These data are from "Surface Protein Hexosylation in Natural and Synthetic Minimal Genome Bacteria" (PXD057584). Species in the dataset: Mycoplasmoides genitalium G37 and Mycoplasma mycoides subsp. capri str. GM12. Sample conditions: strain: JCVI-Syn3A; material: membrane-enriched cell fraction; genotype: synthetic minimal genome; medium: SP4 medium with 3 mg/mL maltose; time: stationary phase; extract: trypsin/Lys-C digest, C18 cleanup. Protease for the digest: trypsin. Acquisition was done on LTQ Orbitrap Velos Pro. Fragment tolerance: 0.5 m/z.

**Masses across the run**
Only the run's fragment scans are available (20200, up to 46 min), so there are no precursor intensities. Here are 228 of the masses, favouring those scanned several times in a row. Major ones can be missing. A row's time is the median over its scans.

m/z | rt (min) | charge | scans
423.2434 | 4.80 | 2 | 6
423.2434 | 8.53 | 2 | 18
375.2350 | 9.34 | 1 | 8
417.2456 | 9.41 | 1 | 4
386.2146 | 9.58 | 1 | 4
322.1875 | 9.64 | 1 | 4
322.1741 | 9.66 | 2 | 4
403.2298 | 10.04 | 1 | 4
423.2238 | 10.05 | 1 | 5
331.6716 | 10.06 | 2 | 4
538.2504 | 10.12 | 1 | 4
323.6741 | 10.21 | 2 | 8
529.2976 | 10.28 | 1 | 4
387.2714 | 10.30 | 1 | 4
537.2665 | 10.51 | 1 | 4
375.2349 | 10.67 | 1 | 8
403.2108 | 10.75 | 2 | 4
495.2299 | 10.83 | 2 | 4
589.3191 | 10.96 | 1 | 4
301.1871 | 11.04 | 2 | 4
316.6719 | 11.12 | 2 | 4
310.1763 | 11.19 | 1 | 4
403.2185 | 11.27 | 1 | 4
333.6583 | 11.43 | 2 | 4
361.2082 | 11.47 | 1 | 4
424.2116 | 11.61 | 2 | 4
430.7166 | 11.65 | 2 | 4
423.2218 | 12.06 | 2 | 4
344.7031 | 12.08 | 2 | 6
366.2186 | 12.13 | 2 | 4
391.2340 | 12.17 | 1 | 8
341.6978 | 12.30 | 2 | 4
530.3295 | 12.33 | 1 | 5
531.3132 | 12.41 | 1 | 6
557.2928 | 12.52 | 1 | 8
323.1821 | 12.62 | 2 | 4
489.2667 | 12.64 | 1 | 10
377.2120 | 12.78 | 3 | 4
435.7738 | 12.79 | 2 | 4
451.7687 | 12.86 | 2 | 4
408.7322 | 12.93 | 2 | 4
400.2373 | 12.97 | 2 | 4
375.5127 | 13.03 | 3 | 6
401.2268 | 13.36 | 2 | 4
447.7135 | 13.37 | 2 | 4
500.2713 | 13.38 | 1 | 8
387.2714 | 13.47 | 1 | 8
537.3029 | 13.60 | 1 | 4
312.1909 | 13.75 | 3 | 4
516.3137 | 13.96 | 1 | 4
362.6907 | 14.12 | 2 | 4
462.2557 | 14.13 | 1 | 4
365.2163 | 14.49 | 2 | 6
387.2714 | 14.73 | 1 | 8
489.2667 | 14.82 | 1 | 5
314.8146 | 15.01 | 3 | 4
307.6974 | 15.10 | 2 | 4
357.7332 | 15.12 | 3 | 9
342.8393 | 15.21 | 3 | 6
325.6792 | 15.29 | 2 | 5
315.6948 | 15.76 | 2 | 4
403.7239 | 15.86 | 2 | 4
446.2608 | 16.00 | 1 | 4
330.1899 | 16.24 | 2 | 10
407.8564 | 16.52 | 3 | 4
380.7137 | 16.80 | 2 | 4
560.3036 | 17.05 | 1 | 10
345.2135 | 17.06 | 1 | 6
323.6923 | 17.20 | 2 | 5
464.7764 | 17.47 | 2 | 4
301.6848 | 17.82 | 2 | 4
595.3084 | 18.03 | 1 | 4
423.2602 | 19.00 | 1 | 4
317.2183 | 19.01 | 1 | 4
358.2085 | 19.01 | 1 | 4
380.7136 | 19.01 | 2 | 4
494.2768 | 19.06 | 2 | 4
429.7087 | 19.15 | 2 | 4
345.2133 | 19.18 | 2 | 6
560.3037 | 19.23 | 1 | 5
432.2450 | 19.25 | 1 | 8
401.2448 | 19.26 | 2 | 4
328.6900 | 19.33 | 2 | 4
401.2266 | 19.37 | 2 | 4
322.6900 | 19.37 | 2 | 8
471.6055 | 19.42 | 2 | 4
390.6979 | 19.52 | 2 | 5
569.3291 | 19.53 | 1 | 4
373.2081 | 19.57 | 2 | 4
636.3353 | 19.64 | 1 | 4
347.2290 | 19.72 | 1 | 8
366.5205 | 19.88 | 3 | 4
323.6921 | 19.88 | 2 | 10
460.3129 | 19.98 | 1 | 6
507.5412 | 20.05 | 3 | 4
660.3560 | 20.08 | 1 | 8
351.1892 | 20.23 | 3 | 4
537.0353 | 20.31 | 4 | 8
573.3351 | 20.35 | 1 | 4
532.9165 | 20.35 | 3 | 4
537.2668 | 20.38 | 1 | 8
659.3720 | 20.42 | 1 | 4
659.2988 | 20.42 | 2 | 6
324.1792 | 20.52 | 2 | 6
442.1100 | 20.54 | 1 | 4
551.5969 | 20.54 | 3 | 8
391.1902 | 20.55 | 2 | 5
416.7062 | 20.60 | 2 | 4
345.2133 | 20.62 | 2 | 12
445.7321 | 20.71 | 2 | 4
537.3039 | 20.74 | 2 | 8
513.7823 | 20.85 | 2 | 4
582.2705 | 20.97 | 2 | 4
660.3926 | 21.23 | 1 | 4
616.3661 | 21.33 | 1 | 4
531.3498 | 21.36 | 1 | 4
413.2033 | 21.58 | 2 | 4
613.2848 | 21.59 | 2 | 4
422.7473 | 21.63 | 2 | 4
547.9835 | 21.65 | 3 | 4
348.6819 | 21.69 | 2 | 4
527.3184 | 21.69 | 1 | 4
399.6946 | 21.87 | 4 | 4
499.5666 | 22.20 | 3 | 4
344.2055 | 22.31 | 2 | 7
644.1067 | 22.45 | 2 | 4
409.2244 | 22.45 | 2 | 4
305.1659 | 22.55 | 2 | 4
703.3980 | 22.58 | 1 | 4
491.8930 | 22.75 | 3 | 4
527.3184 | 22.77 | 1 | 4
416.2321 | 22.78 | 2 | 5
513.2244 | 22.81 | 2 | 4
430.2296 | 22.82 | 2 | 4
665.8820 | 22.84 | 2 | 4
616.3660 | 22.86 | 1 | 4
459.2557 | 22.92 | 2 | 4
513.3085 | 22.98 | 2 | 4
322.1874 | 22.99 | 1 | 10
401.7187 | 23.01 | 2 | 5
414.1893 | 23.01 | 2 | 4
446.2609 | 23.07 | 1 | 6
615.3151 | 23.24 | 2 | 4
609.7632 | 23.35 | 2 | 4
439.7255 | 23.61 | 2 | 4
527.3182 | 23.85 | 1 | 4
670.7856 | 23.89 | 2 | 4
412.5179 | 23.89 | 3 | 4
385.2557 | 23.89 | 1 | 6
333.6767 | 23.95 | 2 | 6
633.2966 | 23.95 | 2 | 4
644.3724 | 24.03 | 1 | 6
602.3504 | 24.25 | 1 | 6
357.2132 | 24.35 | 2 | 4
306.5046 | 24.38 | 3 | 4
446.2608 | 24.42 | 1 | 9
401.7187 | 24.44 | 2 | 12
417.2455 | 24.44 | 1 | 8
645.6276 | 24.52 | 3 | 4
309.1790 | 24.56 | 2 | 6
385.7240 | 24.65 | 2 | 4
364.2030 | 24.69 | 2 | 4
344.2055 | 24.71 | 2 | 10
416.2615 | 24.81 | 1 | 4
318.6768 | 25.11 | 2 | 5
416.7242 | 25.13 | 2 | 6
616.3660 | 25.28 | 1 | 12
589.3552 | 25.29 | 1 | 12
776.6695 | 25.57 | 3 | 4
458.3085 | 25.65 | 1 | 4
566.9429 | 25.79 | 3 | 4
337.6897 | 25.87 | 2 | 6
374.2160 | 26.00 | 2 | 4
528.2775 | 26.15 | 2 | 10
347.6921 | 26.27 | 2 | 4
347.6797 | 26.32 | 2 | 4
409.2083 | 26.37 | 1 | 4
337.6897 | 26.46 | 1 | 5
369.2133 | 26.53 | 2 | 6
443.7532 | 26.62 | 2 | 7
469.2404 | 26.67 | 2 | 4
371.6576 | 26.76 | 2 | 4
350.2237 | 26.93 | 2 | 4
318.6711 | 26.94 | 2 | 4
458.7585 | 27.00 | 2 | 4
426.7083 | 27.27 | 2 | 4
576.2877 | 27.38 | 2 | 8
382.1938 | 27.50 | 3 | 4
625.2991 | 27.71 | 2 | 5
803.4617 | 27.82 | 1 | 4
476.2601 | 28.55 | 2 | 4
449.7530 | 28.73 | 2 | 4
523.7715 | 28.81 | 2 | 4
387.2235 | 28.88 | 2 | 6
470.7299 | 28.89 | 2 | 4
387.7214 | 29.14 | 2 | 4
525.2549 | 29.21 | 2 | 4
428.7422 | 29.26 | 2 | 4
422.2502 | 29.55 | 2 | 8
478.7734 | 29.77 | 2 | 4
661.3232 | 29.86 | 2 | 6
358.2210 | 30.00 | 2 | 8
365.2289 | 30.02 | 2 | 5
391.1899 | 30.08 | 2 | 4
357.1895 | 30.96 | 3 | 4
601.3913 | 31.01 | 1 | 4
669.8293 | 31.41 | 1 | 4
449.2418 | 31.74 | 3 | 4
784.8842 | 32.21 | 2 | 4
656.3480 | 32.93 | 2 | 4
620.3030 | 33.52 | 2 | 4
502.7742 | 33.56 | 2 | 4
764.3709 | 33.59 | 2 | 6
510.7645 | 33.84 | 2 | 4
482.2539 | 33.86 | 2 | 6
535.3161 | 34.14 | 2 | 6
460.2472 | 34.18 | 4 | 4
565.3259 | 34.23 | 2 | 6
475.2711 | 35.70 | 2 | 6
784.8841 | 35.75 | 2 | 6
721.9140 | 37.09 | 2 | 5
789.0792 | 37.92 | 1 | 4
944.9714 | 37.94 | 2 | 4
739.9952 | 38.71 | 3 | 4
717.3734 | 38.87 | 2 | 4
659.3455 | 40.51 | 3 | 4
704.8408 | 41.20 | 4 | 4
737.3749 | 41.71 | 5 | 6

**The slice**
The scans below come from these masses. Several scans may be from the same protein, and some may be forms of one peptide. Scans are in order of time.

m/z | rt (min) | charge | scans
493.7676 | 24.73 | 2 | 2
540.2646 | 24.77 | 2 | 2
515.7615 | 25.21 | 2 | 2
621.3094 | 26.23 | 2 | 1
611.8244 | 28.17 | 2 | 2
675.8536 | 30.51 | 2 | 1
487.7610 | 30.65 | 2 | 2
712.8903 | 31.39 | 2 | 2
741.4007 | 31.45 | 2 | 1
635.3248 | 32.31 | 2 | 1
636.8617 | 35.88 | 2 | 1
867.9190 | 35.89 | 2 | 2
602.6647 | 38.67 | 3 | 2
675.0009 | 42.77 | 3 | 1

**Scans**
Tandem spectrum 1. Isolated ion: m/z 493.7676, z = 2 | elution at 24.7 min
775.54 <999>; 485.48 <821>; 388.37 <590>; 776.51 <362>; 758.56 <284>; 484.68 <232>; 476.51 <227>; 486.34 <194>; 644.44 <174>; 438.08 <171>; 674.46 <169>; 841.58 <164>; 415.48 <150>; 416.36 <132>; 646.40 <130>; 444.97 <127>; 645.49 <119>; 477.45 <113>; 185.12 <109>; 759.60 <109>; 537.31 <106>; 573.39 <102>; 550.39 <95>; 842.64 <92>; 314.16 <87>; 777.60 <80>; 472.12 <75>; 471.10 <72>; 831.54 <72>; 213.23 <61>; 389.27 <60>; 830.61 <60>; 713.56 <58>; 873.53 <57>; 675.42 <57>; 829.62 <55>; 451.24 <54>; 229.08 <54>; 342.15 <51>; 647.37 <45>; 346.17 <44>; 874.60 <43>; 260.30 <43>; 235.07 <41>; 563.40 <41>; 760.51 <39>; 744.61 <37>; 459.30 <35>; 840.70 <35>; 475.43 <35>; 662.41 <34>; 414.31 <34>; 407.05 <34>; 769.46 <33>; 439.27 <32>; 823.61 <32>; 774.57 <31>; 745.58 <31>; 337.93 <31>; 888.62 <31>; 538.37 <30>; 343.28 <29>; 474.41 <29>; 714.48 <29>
Peak identities: 229.08 (b2); 346.17 (y3); 414.31 (b4); 459.30 (y4); 484.68 (precursor-H2O++); 573.39 (y5); 644.44 (y6); 758.56 (y7); 759.60 (y7 isotope); 769.46 (b7); 873.53 (y8)
Shortlist:
1. IDNANLQAK, secure, 99%

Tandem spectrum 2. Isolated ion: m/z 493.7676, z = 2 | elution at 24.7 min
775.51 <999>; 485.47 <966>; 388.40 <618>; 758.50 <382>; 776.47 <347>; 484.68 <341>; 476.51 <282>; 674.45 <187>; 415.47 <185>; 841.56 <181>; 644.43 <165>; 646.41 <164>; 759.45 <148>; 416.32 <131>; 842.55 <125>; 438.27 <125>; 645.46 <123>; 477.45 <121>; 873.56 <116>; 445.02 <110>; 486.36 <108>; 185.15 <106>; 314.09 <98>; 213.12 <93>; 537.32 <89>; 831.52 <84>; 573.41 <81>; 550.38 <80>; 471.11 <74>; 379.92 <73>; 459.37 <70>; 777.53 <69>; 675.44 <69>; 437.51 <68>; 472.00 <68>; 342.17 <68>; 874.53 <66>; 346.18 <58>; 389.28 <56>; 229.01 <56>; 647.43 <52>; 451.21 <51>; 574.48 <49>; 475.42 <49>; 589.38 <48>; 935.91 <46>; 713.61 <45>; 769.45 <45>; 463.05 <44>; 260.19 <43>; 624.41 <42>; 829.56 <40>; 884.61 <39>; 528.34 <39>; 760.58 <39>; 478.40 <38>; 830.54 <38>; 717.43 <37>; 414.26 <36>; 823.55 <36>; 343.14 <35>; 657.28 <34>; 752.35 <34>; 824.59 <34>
The same precursor as scan 1 and at about the same time. Recurring here: that scan's b4, b7, y3, y4, y5, y6, y7 and y8.
Peak identities: 346.18 (y3); 414.26 (b4); 459.37 (y4); 484.68 (precursor-H2O++); 528.34 (b5); 573.41 (y5); 624.41 (b6-NH3); 644.43 (y6); 752.35 (b7-NH3); 758.50 (y7); 759.45 (y7 isotope); 769.45 (b7); 823.55 (b8-NH3); 873.56 (y8); 874.53 (y8 isotope)
Shortlist:
1. IDNANLQAK, secure, 99%

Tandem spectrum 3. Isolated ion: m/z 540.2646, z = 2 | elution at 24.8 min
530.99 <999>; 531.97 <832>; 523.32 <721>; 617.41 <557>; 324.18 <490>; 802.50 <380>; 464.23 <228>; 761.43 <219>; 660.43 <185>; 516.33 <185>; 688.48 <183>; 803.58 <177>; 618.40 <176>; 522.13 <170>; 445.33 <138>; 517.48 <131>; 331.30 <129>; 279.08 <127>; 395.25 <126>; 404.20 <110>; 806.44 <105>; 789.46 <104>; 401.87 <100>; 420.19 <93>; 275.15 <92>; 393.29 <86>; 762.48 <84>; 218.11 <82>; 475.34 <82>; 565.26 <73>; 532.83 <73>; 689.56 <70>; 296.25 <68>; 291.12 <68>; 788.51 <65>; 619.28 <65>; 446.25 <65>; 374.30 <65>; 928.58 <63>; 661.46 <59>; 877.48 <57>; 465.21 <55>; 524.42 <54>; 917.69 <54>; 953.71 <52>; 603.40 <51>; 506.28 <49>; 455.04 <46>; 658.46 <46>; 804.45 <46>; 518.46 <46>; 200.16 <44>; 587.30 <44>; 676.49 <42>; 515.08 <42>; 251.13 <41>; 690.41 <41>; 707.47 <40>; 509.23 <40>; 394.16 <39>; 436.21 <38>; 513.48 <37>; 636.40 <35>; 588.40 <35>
Peak identities: 291.12 (a4); 404.20 (y4); 420.19 (b5); 475.34 (y5); 530.99 (precursor-H2O++); 587.30 (b7-H2O); 603.40 (y6); 658.46 (b8-H2O); 660.43 (y7); 661.46 (y7 isotope); 676.49 (b8); 761.43 (y8); 762.48 (y8 isotope); 877.48 (a11)
Shortlist:
1. GGGFTGQAGATR, secure, 99%

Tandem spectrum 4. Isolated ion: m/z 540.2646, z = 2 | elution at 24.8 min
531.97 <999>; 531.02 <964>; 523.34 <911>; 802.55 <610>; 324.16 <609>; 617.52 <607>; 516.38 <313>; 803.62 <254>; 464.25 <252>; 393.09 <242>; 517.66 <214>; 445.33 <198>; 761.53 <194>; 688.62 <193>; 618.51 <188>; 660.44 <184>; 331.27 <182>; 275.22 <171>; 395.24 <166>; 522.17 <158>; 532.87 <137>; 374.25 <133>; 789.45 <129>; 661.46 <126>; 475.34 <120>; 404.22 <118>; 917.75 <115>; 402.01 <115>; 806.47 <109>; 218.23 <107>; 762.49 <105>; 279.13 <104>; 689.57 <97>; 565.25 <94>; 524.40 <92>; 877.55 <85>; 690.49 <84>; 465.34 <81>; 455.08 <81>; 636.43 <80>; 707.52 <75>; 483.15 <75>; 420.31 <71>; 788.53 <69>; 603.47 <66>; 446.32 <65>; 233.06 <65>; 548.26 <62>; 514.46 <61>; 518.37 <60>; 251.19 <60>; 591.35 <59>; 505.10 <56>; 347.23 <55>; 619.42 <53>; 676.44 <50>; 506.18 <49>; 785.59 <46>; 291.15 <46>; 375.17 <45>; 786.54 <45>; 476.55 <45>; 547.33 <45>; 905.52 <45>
Same precursor as scan 3 and at about the same time. Shared peaks include scan 3's b5, b8, y4, y5, y6, y7 and y8.
Peak identities: 291.15 (a4); 347.23 (y3); 404.22 (y4); 420.31 (b5); 455.08 (y9++); 475.34 (y5); 531.02 (precursor-H2O++); 603.47 (y6); 660.44 (y7); 676.44 (b8); 761.53 (y8); 762.49 (y8 isotope); 905.52 (b11)
Shortlist:
1. GGGFTGQAGATR, secure, 98%

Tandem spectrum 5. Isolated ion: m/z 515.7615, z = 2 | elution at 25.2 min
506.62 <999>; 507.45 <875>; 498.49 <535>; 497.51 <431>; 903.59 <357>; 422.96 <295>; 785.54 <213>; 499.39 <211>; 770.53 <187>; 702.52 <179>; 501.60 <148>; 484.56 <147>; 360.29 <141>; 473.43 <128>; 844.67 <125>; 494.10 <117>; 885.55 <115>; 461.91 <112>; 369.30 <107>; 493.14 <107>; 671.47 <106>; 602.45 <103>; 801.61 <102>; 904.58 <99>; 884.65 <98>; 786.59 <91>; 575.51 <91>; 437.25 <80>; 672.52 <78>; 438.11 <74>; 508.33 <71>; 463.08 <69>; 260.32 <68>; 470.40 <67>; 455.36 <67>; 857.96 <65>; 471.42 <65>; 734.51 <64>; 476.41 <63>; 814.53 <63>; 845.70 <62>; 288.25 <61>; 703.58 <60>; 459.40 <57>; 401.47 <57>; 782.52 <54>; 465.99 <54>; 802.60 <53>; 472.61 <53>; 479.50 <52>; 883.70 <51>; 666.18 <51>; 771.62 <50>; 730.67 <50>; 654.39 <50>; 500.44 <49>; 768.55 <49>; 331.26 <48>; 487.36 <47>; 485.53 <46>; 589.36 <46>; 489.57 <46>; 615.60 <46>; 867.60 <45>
Peak identities: 360.29 (y3); 422.96 (y7++); 473.43 (y4); 487.36 (y8++); 506.62 (precursor-H2O++); 602.45 (y5); 654.39 (b6-NH3); 671.47 (b6); 768.55 (b7-NH3); 785.54 (b7); 786.59 (b7 isotope); 844.67 (y7); 845.70 (y7 isotope); 867.60 (b8-NH3); 884.65 (b8)
Shortlist:
1. GENQEINVK, secure, 99%

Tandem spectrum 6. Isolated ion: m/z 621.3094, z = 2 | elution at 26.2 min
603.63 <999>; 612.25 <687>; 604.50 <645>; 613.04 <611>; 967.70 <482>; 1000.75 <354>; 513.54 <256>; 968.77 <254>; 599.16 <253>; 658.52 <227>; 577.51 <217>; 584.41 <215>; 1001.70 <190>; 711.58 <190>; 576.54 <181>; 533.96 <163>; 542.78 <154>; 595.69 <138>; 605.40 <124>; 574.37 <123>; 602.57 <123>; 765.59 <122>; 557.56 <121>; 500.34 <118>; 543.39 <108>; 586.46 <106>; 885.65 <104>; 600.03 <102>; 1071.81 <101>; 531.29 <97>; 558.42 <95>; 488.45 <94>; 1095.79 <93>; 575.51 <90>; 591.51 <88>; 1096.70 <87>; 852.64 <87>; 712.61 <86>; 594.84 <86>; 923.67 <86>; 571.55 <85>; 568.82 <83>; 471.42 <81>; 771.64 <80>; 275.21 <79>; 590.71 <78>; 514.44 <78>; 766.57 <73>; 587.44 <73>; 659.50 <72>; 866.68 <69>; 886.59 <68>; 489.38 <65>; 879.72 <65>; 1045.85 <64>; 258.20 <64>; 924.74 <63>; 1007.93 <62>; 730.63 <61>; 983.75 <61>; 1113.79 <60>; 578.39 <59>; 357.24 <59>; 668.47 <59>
Peak identities: 258.20 (y2-NH3); 275.21 (y2); 513.54 (y9++ or b5-H2O); 531.29 (b5); 574.37 (y5); 612.25 (precursor-H2O++); 668.47 (b6); 711.58 (y6); 712.61 (y6 isotope); 852.64 (b8); 967.70 (b9); 968.77 (b9 isotope); 1095.79 (b10)
Shortlist:
1. TDTNVHALDQK, favoured, 75%

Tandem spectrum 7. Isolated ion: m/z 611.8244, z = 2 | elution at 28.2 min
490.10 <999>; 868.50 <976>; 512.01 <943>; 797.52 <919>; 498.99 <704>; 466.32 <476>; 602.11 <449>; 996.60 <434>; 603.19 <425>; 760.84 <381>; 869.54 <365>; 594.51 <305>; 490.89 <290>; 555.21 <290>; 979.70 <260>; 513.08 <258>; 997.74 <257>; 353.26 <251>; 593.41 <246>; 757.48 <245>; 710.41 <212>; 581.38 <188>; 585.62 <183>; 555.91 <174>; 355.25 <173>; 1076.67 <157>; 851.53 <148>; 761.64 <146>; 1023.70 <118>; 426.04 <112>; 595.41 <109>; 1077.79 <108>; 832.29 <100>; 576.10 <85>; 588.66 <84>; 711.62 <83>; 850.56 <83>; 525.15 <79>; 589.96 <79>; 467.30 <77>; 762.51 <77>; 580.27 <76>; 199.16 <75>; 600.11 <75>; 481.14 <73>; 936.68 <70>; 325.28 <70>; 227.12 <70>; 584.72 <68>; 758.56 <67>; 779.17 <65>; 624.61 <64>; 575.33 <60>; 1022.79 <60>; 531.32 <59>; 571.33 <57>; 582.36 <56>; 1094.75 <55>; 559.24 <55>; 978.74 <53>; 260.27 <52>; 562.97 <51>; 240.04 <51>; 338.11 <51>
Peak identities: 199.16 (a2); 227.12 (b2); 355.25 (b3); 466.32 (y3); 467.30 (y3 isotope); 498.99 (y8++); 581.38 (y4); 582.36 (y4 isotope); 710.41 (y5); 757.48 (b7); 758.56 (b7 isotope); 797.52 (y6); 850.56 (y7-H2O); 851.53 (y7-NH3); 868.50 (y7); 869.54 (y7 isotope); 996.60 (y8); 997.74 (y8 isotope); 1076.67 (b9); 1077.79 (b9 isotope)
Shortlist:
1. LLQASEDYRK, secure, 99%

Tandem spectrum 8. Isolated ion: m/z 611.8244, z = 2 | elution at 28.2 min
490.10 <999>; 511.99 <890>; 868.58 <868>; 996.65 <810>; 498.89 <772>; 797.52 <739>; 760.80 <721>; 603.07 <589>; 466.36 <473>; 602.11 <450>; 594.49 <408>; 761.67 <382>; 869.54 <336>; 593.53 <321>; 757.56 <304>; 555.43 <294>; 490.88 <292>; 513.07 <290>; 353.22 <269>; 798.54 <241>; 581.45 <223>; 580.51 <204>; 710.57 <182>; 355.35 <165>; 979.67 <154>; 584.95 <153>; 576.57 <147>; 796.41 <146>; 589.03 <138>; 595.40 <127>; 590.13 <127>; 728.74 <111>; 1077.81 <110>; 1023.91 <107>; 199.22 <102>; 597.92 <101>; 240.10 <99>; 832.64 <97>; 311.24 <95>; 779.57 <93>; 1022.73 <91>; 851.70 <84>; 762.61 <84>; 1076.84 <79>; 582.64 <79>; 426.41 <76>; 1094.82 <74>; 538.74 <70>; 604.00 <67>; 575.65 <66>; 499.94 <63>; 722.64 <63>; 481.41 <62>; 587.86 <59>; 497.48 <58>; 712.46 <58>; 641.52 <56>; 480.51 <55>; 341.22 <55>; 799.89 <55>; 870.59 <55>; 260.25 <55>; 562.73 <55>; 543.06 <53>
The same precursor as scan 7 and at about the same time. The peaks in common include scan 7's b9, y3, y4, y5, y6, y7, y8 and y8++.
Peak identities: 199.22 (a2); 355.35 (b3); 426.41 (b4); 466.36 (y3); 498.89 (y8++); 555.43 (y9++); 581.45 (y4); 582.64 (y4 isotope); 603.07 (precursor-H2O++); 710.57 (y5); 757.56 (b7); 779.57 (y6-H2O); 797.52 (y6); 798.54 (y6 isotope); 868.58 (y7); 869.54 (y7 isotope); 979.67 (y8-NH3); 996.65 (y8); 1076.84 (b9)
Shortlist:
1. LLQASEDYRK, secure, 99%

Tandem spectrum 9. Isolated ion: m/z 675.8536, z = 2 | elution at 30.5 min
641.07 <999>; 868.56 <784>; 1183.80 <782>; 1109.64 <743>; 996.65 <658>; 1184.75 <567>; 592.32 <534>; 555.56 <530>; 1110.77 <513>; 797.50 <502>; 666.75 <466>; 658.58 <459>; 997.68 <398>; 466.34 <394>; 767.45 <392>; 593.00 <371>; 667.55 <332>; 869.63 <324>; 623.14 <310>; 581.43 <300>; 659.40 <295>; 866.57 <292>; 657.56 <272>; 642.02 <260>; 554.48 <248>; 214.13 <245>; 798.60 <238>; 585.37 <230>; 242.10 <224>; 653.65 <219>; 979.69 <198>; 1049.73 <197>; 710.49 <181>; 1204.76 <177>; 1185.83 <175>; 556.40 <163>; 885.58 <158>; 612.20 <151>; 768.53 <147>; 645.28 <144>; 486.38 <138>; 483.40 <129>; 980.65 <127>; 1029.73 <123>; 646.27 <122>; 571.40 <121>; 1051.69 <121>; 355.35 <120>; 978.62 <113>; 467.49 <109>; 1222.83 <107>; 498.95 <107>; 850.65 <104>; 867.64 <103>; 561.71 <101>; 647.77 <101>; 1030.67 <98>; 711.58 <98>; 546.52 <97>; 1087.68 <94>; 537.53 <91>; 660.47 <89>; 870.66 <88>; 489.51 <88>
Relative to scan 7, this peptide measures about 128.06 Da heavier. The peaks in common include that scan's y3, y4, y5, y6, y7, y8 and y8++. Shifted by that mass: scan 7's b2 to 355.35 (b3 here), b3 to 483.40 (b4 here), b7 to 885.58 (b8 here).
Peak identities: 355.35 (b3); 466.34 (y3); 467.49 (y3 isotope); 483.40 (b4); 498.95 (y8++); 554.48 (b5); 555.56 (y9++); 581.43 (y4); 612.20 (y10++); 666.75 (precursor-H2O++); 710.49 (y5); 711.58 (y5 isotope); 797.50 (y6); 798.60 (y6 isotope); 868.56 (y7); 869.63 (y7 isotope); 885.58 (b8); 978.62 (y8-H2O); 996.65 (y8); 997.68 (y8 isotope); 1109.64 (y9); 1110.77 (y9 isotope); 1204.76 (b10 or y10-H2O); 1222.83 (y10)
Shortlist:
1. (cam)-ALLQASEDYRK, probable, 85%

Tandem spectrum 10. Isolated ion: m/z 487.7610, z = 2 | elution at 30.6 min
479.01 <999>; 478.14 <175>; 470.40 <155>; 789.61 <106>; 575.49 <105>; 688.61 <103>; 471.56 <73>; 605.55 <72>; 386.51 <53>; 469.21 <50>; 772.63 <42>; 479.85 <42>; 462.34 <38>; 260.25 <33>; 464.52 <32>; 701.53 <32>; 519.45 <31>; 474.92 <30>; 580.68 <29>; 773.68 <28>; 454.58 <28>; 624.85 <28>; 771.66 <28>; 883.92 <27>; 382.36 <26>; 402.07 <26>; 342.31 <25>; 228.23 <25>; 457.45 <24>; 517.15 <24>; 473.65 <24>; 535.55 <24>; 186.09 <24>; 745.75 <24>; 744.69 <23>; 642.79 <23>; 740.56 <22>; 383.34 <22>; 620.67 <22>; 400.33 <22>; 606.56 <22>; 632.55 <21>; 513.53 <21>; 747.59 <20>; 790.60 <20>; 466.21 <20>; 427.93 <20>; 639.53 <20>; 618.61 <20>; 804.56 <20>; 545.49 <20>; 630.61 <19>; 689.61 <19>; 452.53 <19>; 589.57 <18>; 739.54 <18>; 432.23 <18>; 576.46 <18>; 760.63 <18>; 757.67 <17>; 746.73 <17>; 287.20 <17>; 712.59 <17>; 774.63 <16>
Peak identities: 382.36 (b4-H2O); 400.33 (b4); 462.34 (y4); 479.01 (precursor-H2O++); 513.53 (b5); 575.49 (y5); 576.46 (y5 isotope); 688.61 (y6); 689.61 (y6 isotope); 740.56 (b7-NH3); 771.66 (y7-H2O); 772.63 (y7-NH3); 789.61 (y7); 790.60 (y7 isotope)
Shortlist:
1. ANTLLEDAK, secure, 99%

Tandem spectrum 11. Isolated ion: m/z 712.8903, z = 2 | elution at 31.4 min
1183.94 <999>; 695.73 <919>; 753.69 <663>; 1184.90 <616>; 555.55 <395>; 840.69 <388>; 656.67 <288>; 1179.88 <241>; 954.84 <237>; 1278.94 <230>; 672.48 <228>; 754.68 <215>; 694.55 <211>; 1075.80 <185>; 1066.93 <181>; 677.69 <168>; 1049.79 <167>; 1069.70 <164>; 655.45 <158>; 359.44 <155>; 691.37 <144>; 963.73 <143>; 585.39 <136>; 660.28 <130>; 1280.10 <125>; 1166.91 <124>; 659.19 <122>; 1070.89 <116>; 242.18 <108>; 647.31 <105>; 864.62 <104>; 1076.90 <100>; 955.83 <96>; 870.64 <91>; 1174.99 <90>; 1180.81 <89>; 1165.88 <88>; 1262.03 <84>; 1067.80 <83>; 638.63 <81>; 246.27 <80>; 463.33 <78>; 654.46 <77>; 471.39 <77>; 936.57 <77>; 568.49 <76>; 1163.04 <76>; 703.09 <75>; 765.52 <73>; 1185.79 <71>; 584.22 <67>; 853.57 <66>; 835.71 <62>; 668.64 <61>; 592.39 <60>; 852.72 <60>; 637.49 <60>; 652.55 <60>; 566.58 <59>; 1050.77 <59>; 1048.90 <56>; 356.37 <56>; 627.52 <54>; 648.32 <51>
Peak identities: 242.18 (b2); 246.27 (y2); 356.37 (b3); 359.44 (y3); 471.39 (b4); 555.55 (y5); 568.49 (b5-NH3); 585.39 (b5); 638.63 (y6-H2O); 654.46 (b6-H2O); 655.45 (b6-NH3); 656.67 (y6); 672.48 (b6); 753.69 (y7); 754.68 (y7 isotope); 840.69 (y8); 852.72 (b8-H2O); 853.57 (b8-NH3); 870.64 (b8); 954.84 (y9); 955.83 (y9 isotope); 1049.79 (b10-NH3); 1050.77 (b10-NH3 isotope); 1066.93 (b10); 1067.80 (b10 isotope); 1069.70 (y10); 1070.89 (y10 isotope); 1165.88 (y11-H2O); 1179.88 (b11); 1180.81 (b11 isotope); 1183.94 (y11); 1184.90 (y11 isotope); 1278.94 (b12); 1280.10 (b12 isotope)
Shortlist:
1. IQNDNSPTPVIVK, secure, 99%

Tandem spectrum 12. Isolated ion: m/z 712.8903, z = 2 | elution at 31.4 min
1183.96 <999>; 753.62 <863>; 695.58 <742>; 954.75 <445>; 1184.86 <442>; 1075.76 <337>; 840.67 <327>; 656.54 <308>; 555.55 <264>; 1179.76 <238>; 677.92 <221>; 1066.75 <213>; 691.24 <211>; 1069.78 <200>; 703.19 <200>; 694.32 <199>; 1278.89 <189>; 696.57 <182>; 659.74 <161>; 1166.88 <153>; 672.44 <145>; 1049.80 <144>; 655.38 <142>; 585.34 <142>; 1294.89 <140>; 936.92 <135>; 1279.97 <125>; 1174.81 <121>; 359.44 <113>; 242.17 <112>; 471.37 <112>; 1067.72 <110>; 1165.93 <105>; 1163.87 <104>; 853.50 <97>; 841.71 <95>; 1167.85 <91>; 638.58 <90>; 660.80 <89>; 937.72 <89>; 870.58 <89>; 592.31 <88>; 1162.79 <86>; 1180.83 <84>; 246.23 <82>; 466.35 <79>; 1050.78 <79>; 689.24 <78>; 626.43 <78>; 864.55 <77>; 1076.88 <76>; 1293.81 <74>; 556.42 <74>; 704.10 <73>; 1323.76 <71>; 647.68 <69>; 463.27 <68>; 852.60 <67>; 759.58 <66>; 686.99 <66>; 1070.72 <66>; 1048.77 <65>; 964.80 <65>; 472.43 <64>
The same precursor as scan 11 and at about the same time. The peaks in common include scan 11's y3, y5, y6, y7, y8, y9, y10 and y11.
Peak identities: 242.17 (b2); 246.23 (y2); 359.44 (y3); 471.37 (b4); 555.55 (y5); 556.42 (y5 isotope); 585.34 (b5); 638.58 (y6-H2O); 647.68 (y12-H2O++); 655.38 (b6-NH3); 656.54 (y6); 672.44 (b6); 753.62 (y7); 840.67 (y8); 841.71 (y8 isotope); 852.60 (b8-H2O); 853.50 (b8-NH3); 870.58 (b8); 954.75 (y9); 1048.77 (b10-H2O); 1066.75 (b10); 1067.72 (b10 isotope); 1069.78 (y10); 1070.72 (y10 isotope); 1162.79 (b11-NH3); 1179.76 (b11); 1180.83 (b11 isotope); 1183.96 (y11); 1184.86 (y11 isotope); 1278.89 (b12); 1279.97 (b12 isotope); 1293.81 (y12-H2O); 1294.89 (y12-NH3)
Shortlist:
1. IQNDNSPTPVIVK, secure, 99%

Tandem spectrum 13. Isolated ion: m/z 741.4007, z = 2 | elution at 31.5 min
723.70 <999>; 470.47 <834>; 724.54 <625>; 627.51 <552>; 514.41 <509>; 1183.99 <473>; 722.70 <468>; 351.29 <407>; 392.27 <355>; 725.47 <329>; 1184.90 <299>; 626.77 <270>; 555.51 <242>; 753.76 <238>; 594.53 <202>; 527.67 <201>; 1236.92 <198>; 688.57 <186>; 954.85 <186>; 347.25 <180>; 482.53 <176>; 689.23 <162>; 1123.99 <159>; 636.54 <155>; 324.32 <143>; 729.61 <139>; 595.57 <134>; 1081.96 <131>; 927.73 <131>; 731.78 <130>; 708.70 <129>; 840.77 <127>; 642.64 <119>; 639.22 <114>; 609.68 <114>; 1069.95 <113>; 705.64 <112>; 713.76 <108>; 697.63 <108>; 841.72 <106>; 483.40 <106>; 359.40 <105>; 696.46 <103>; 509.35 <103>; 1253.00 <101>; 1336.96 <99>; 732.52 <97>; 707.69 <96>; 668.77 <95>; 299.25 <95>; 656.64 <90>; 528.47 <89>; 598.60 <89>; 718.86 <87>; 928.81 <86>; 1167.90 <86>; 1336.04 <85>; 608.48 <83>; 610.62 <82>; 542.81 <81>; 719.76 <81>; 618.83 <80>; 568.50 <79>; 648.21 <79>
Against scan 11, this peptide measures about 57.02 Da heavier. Shared peaks include scan 11's y3, y5, y6, y7, y8, y9, y10 and y11. Shifted by that mass: scan 11's b2 to 299.25, b5 to 642.64, b6 to 729.61, b8 to 927.73, b10 to 1123.99.
Peak identities: 299.25 (b2); 359.40 (y3); 555.51 (y5); 642.64 (b5); 656.64 (y6); 729.61 (b6); 732.52 (precursor-H2O++); 753.76 (y7); 840.77 (y8); 927.73 (b8); 928.81 (b8 isotope); 954.85 (y9); 1069.95 (y10); 1123.99 (b10); 1183.99 (y11); 1184.90 (y11 isotope); 1236.92 (b11); 1336.04 (b12)
Shortlist:
1. (cam)-IQNDNSPTPVIVK, favoured, 70%

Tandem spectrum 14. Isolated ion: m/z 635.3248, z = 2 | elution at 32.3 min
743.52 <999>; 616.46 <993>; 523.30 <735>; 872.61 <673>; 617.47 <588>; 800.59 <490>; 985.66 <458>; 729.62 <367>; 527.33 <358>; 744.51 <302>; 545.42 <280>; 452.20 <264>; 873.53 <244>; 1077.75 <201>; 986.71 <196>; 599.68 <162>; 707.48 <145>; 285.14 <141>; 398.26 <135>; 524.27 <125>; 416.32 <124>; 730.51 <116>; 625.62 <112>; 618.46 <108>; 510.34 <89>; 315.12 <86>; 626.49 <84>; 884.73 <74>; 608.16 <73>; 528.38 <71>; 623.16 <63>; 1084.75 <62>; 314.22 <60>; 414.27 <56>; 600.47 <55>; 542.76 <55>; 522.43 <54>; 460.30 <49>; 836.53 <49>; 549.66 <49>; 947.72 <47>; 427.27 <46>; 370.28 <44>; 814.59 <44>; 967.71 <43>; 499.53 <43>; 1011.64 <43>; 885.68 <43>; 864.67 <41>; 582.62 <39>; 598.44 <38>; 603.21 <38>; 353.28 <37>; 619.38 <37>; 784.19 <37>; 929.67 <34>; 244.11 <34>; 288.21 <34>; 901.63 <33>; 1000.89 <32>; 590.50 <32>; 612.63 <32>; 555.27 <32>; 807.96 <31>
Peak identities: 288.21 (y2); 398.26 (y3-H2O); 416.32 (y3); 452.20 (b5-H2O); 522.43 (y10++); 523.30 (b6-H2O); 524.27 (b6-H2O isotope); 545.42 (y4); 598.44 (y5-H2O); 616.46 (y5); 707.48 (b8-H2O); 729.62 (y6); 730.51 (y6 isotope); 800.59 (y7); 836.53 (b9-H2O); 929.67 (y8); 1077.75 (b11-H2O)
Shortlist:
1. EPGGEAIAEQIR, secure, 99%

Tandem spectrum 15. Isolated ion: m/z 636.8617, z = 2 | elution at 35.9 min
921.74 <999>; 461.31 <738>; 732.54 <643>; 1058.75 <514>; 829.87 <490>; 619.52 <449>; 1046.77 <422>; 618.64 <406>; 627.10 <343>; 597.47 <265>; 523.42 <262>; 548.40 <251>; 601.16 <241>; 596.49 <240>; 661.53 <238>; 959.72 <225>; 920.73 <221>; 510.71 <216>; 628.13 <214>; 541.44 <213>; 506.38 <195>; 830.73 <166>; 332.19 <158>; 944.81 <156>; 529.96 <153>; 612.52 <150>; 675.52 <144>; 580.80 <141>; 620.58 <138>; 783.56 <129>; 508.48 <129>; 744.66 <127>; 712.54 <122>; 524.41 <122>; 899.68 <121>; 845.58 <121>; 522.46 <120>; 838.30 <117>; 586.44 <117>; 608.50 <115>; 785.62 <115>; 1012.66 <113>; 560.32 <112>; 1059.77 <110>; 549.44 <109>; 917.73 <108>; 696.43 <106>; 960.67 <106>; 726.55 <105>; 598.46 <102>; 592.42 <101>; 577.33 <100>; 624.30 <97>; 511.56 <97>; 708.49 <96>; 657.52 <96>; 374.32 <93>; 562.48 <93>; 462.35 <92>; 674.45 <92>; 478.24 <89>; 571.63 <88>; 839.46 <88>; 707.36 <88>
Peak identities: 523.42 (b5-H2O); 529.96 (y10++); 541.44 (b5); 548.40 (y5); 549.44 (y5 isotope); 586.44 (y11++); 612.52 (b6); 661.53 (y6); 732.54 (y7); 845.58 (y8); 959.72 (y9); 960.67 (y9 isotope); 1058.75 (y10); 1059.77 (y10 isotope)
Shortlist:
1. TIVNLAINSAEK, secure, 99%

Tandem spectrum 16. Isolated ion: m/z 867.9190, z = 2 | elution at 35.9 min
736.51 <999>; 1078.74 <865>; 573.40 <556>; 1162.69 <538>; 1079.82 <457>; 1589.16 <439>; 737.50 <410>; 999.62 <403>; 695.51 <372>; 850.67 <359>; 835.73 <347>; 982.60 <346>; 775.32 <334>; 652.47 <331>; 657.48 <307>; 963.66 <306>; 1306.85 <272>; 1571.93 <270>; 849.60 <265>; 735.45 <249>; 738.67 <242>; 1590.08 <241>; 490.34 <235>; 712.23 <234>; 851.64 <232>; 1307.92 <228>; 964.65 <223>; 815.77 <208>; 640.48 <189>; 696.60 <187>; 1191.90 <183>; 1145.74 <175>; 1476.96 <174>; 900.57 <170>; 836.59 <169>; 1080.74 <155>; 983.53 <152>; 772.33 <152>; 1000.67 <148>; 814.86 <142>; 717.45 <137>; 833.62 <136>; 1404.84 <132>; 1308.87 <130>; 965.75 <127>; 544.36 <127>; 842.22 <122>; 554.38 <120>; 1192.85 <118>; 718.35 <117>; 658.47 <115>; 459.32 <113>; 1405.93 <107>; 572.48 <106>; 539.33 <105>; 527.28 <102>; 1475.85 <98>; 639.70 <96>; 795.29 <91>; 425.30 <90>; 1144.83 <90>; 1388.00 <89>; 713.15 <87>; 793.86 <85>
Peak identities: 459.32 (y4); 527.28 (b5-NH3); 544.36 (b5); 573.40 (y5); 640.48 (b6-NH3); 657.48 (b6); 658.47 (b6 isotope); 736.51 (y6); 737.50 (y6 isotope); 772.33 (b7); 775.32 (y13++); 835.73 (y7); 836.59 (y7 isotope); 900.57 (b8); 963.66 (y8); 964.65 (y8 isotope); 982.60 (b9-NH3); 983.53 (b9-NH3 isotope); 999.62 (b9); 1000.67 (b9 isotope); 1078.74 (y9); 1079.82 (y9 isotope); 1145.74 (b10-NH3); 1162.69 (b10); 1191.90 (y10); 1192.85 (y10 isotope); 1306.85 (y11); 1307.92 (y11 isotope); 1404.84 (b12); 1405.93 (b12 isotope); 1475.85 (b13); 1571.93 (b14-NH3)
Shortlist:
1. DANQDIDQVYNQAIK, secure, 99%

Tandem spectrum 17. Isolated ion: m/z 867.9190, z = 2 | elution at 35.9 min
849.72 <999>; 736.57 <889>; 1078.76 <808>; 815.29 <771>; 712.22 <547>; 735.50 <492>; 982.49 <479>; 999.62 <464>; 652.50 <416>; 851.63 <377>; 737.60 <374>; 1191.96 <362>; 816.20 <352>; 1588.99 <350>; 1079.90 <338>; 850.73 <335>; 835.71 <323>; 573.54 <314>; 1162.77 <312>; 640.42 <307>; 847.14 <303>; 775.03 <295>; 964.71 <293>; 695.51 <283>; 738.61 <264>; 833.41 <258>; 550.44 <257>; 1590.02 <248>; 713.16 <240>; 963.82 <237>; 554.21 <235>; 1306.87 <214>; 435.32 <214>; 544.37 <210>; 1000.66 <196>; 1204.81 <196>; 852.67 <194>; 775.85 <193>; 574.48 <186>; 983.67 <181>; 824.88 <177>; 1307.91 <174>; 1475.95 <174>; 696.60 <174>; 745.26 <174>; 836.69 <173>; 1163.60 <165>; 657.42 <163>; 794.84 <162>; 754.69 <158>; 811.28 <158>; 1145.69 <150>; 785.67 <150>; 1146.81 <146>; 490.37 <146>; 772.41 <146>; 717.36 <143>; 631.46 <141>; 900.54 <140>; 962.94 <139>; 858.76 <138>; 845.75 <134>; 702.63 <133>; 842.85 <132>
Same precursor as scan 16 and at about the same time. Recurring here: that scan's y5, y6, y7, y8, y9, y10, y11 and y13++.
Peak identities: 544.37 (b5); 573.54 (y5); 640.42 (b6-NH3); 657.42 (b6); 736.57 (y6); 737.60 (y6 isotope); 772.41 (b7); 775.03 (y13++); 835.71 (y7); 836.69 (y7 isotope); 900.54 (b8); 963.82 (y8); 999.62 (b9); 1000.66 (b9 isotope); 1078.76 (y9); 1079.90 (y9 isotope); 1145.69 (b10-NH3); 1162.77 (b10); 1163.60 (b10 isotope); 1191.96 (y10); 1306.87 (y11); 1307.91 (y11 isotope); 1475.95 (b13); 1588.99 (b14); 1590.02 (b14 isotope)
Shortlist:
1. DANQDIDQVYNQAIK, secure, 99%

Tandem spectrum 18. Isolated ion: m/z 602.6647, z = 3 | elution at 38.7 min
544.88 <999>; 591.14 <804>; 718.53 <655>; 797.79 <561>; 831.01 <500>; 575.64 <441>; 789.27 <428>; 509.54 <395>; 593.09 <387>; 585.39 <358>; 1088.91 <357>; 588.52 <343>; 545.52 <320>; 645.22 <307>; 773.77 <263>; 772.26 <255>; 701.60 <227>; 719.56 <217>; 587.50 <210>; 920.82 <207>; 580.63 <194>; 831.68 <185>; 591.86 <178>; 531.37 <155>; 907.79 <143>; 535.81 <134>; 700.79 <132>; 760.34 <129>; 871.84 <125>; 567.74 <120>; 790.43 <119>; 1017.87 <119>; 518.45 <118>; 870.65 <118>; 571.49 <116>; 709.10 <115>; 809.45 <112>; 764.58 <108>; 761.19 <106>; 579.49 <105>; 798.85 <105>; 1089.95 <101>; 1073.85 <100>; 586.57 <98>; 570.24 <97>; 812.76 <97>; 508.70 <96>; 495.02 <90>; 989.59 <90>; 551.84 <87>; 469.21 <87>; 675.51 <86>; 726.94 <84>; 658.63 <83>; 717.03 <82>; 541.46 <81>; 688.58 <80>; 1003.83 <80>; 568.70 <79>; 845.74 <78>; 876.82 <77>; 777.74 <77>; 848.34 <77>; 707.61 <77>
Peak identities: 469.21 (y8++); 509.54 (b9++); 518.45 (y4); 544.88 (b10++); 645.22 (b12++); 709.10 (b13++); 718.53 (y6); 719.56 (y6 isotope); 773.77 (b14++); 797.79 (y14++); 870.65 (b8); 1017.87 (b9); 1088.91 (b10); 1089.95 (b10 isotope)
Shortlist:
1. IVVKPAFDFALSQENK, uncertain, 50%

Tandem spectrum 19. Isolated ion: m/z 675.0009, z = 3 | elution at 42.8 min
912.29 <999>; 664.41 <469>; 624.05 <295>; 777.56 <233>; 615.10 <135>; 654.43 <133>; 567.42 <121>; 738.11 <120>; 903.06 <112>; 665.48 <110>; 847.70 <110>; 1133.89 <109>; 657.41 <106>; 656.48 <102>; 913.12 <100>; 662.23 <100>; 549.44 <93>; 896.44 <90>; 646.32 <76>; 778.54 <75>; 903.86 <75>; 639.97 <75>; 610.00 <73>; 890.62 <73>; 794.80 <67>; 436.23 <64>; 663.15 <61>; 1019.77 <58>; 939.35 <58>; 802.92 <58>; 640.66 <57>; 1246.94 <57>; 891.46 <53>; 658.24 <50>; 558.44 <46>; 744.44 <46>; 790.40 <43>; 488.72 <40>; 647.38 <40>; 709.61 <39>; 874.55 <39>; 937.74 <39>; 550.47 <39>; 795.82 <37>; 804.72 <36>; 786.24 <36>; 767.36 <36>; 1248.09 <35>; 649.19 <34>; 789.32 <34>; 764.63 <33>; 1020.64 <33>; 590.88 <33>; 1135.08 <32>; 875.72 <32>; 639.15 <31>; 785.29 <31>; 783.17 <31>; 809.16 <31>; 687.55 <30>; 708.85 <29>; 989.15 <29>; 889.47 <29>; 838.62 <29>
Peak identities: 436.23 (y3); 549.44 (y4); 550.47 (y4 isotope); 615.10 (b10-H2O++); 624.05 (b10++); 664.41 (y5); 665.48 (y5 isotope); 738.11 (b12++); 744.44 (b6); 777.56 (y6); 778.54 (y6 isotope); 847.70 (y13++); 890.62 (y7); 903.06 (y14-H2O++); 912.29 (y14++); 1019.77 (y8); 1020.64 (y8 isotope)
Shortlist:
1. SIENYHFLELLDLC(cam)EK, secure, 99%

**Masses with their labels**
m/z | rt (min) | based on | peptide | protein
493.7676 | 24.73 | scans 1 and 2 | IDNANLQAK | atpF
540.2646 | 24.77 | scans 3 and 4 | GGGFTGQAGATR | rpsI
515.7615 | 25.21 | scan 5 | GENQEINVK | tig
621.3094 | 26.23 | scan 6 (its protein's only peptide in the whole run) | TDTNVHALDQK (uncertain) | truA, if the peptide is right (rests on one peptide)
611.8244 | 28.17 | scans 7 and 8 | LLQASEDYRK | rpsI
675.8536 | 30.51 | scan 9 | (cam)-ALLQASEDYRK | rpsI
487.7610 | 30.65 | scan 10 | ANTLLEDAK | atpF
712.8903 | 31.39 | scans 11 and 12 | IQNDNSPTPVIVK | tig
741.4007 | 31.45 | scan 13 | (cam)-IQNDNSPTPVIVK (uncertain) | tig, if the peptide is right
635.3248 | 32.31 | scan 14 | EPGGEAIAEQIR | tmk
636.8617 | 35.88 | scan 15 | TIVNLAINSAEK | atpF
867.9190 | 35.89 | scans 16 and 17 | DANQDIDQVYNQAIK | tmk
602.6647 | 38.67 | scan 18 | IVVKPAFDFALSQENK (uncertain) | tig, if the peptide is right
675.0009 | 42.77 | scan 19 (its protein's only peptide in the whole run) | SIENYHFLELLDLC(cam)EK | Ferric uptake regulator family protein (A0AAE2EIF4) (rests on one peptide)

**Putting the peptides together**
- Scans 1, 2, 10 and 15: 3 peptides of ATP synthase subunit b (atpF, Q6MS90, Mycoplasma mycoides). These scans cover residues 85-93, 115-123 and 147-158 of its 181 residues.
- Scans 3, 4, 7, 8 and 9: 3 peptides of Small ribosomal subunit protein uS9 (rpsI, A0AAE2EIW0, Mycoplasma mycoides). These scans cover residues 71-82 and 88-98 of its 132 residues.
- Scans 5, 11 and 12: 2 peptides of Trigger factor (tig, Q6MTF5, Mycoplasma mycoides). These scans cover residues 87-99 and 213-221 of its 428 residues. Scans 13 and 18 may belong here too.
- Scans 14, 16 and 17: 2 peptides of Thymidylate kinase (tmk, Q6MUI5, Mycoplasma mycoides). These scans cover residues 36-47 and 184-198 of its 213 residues.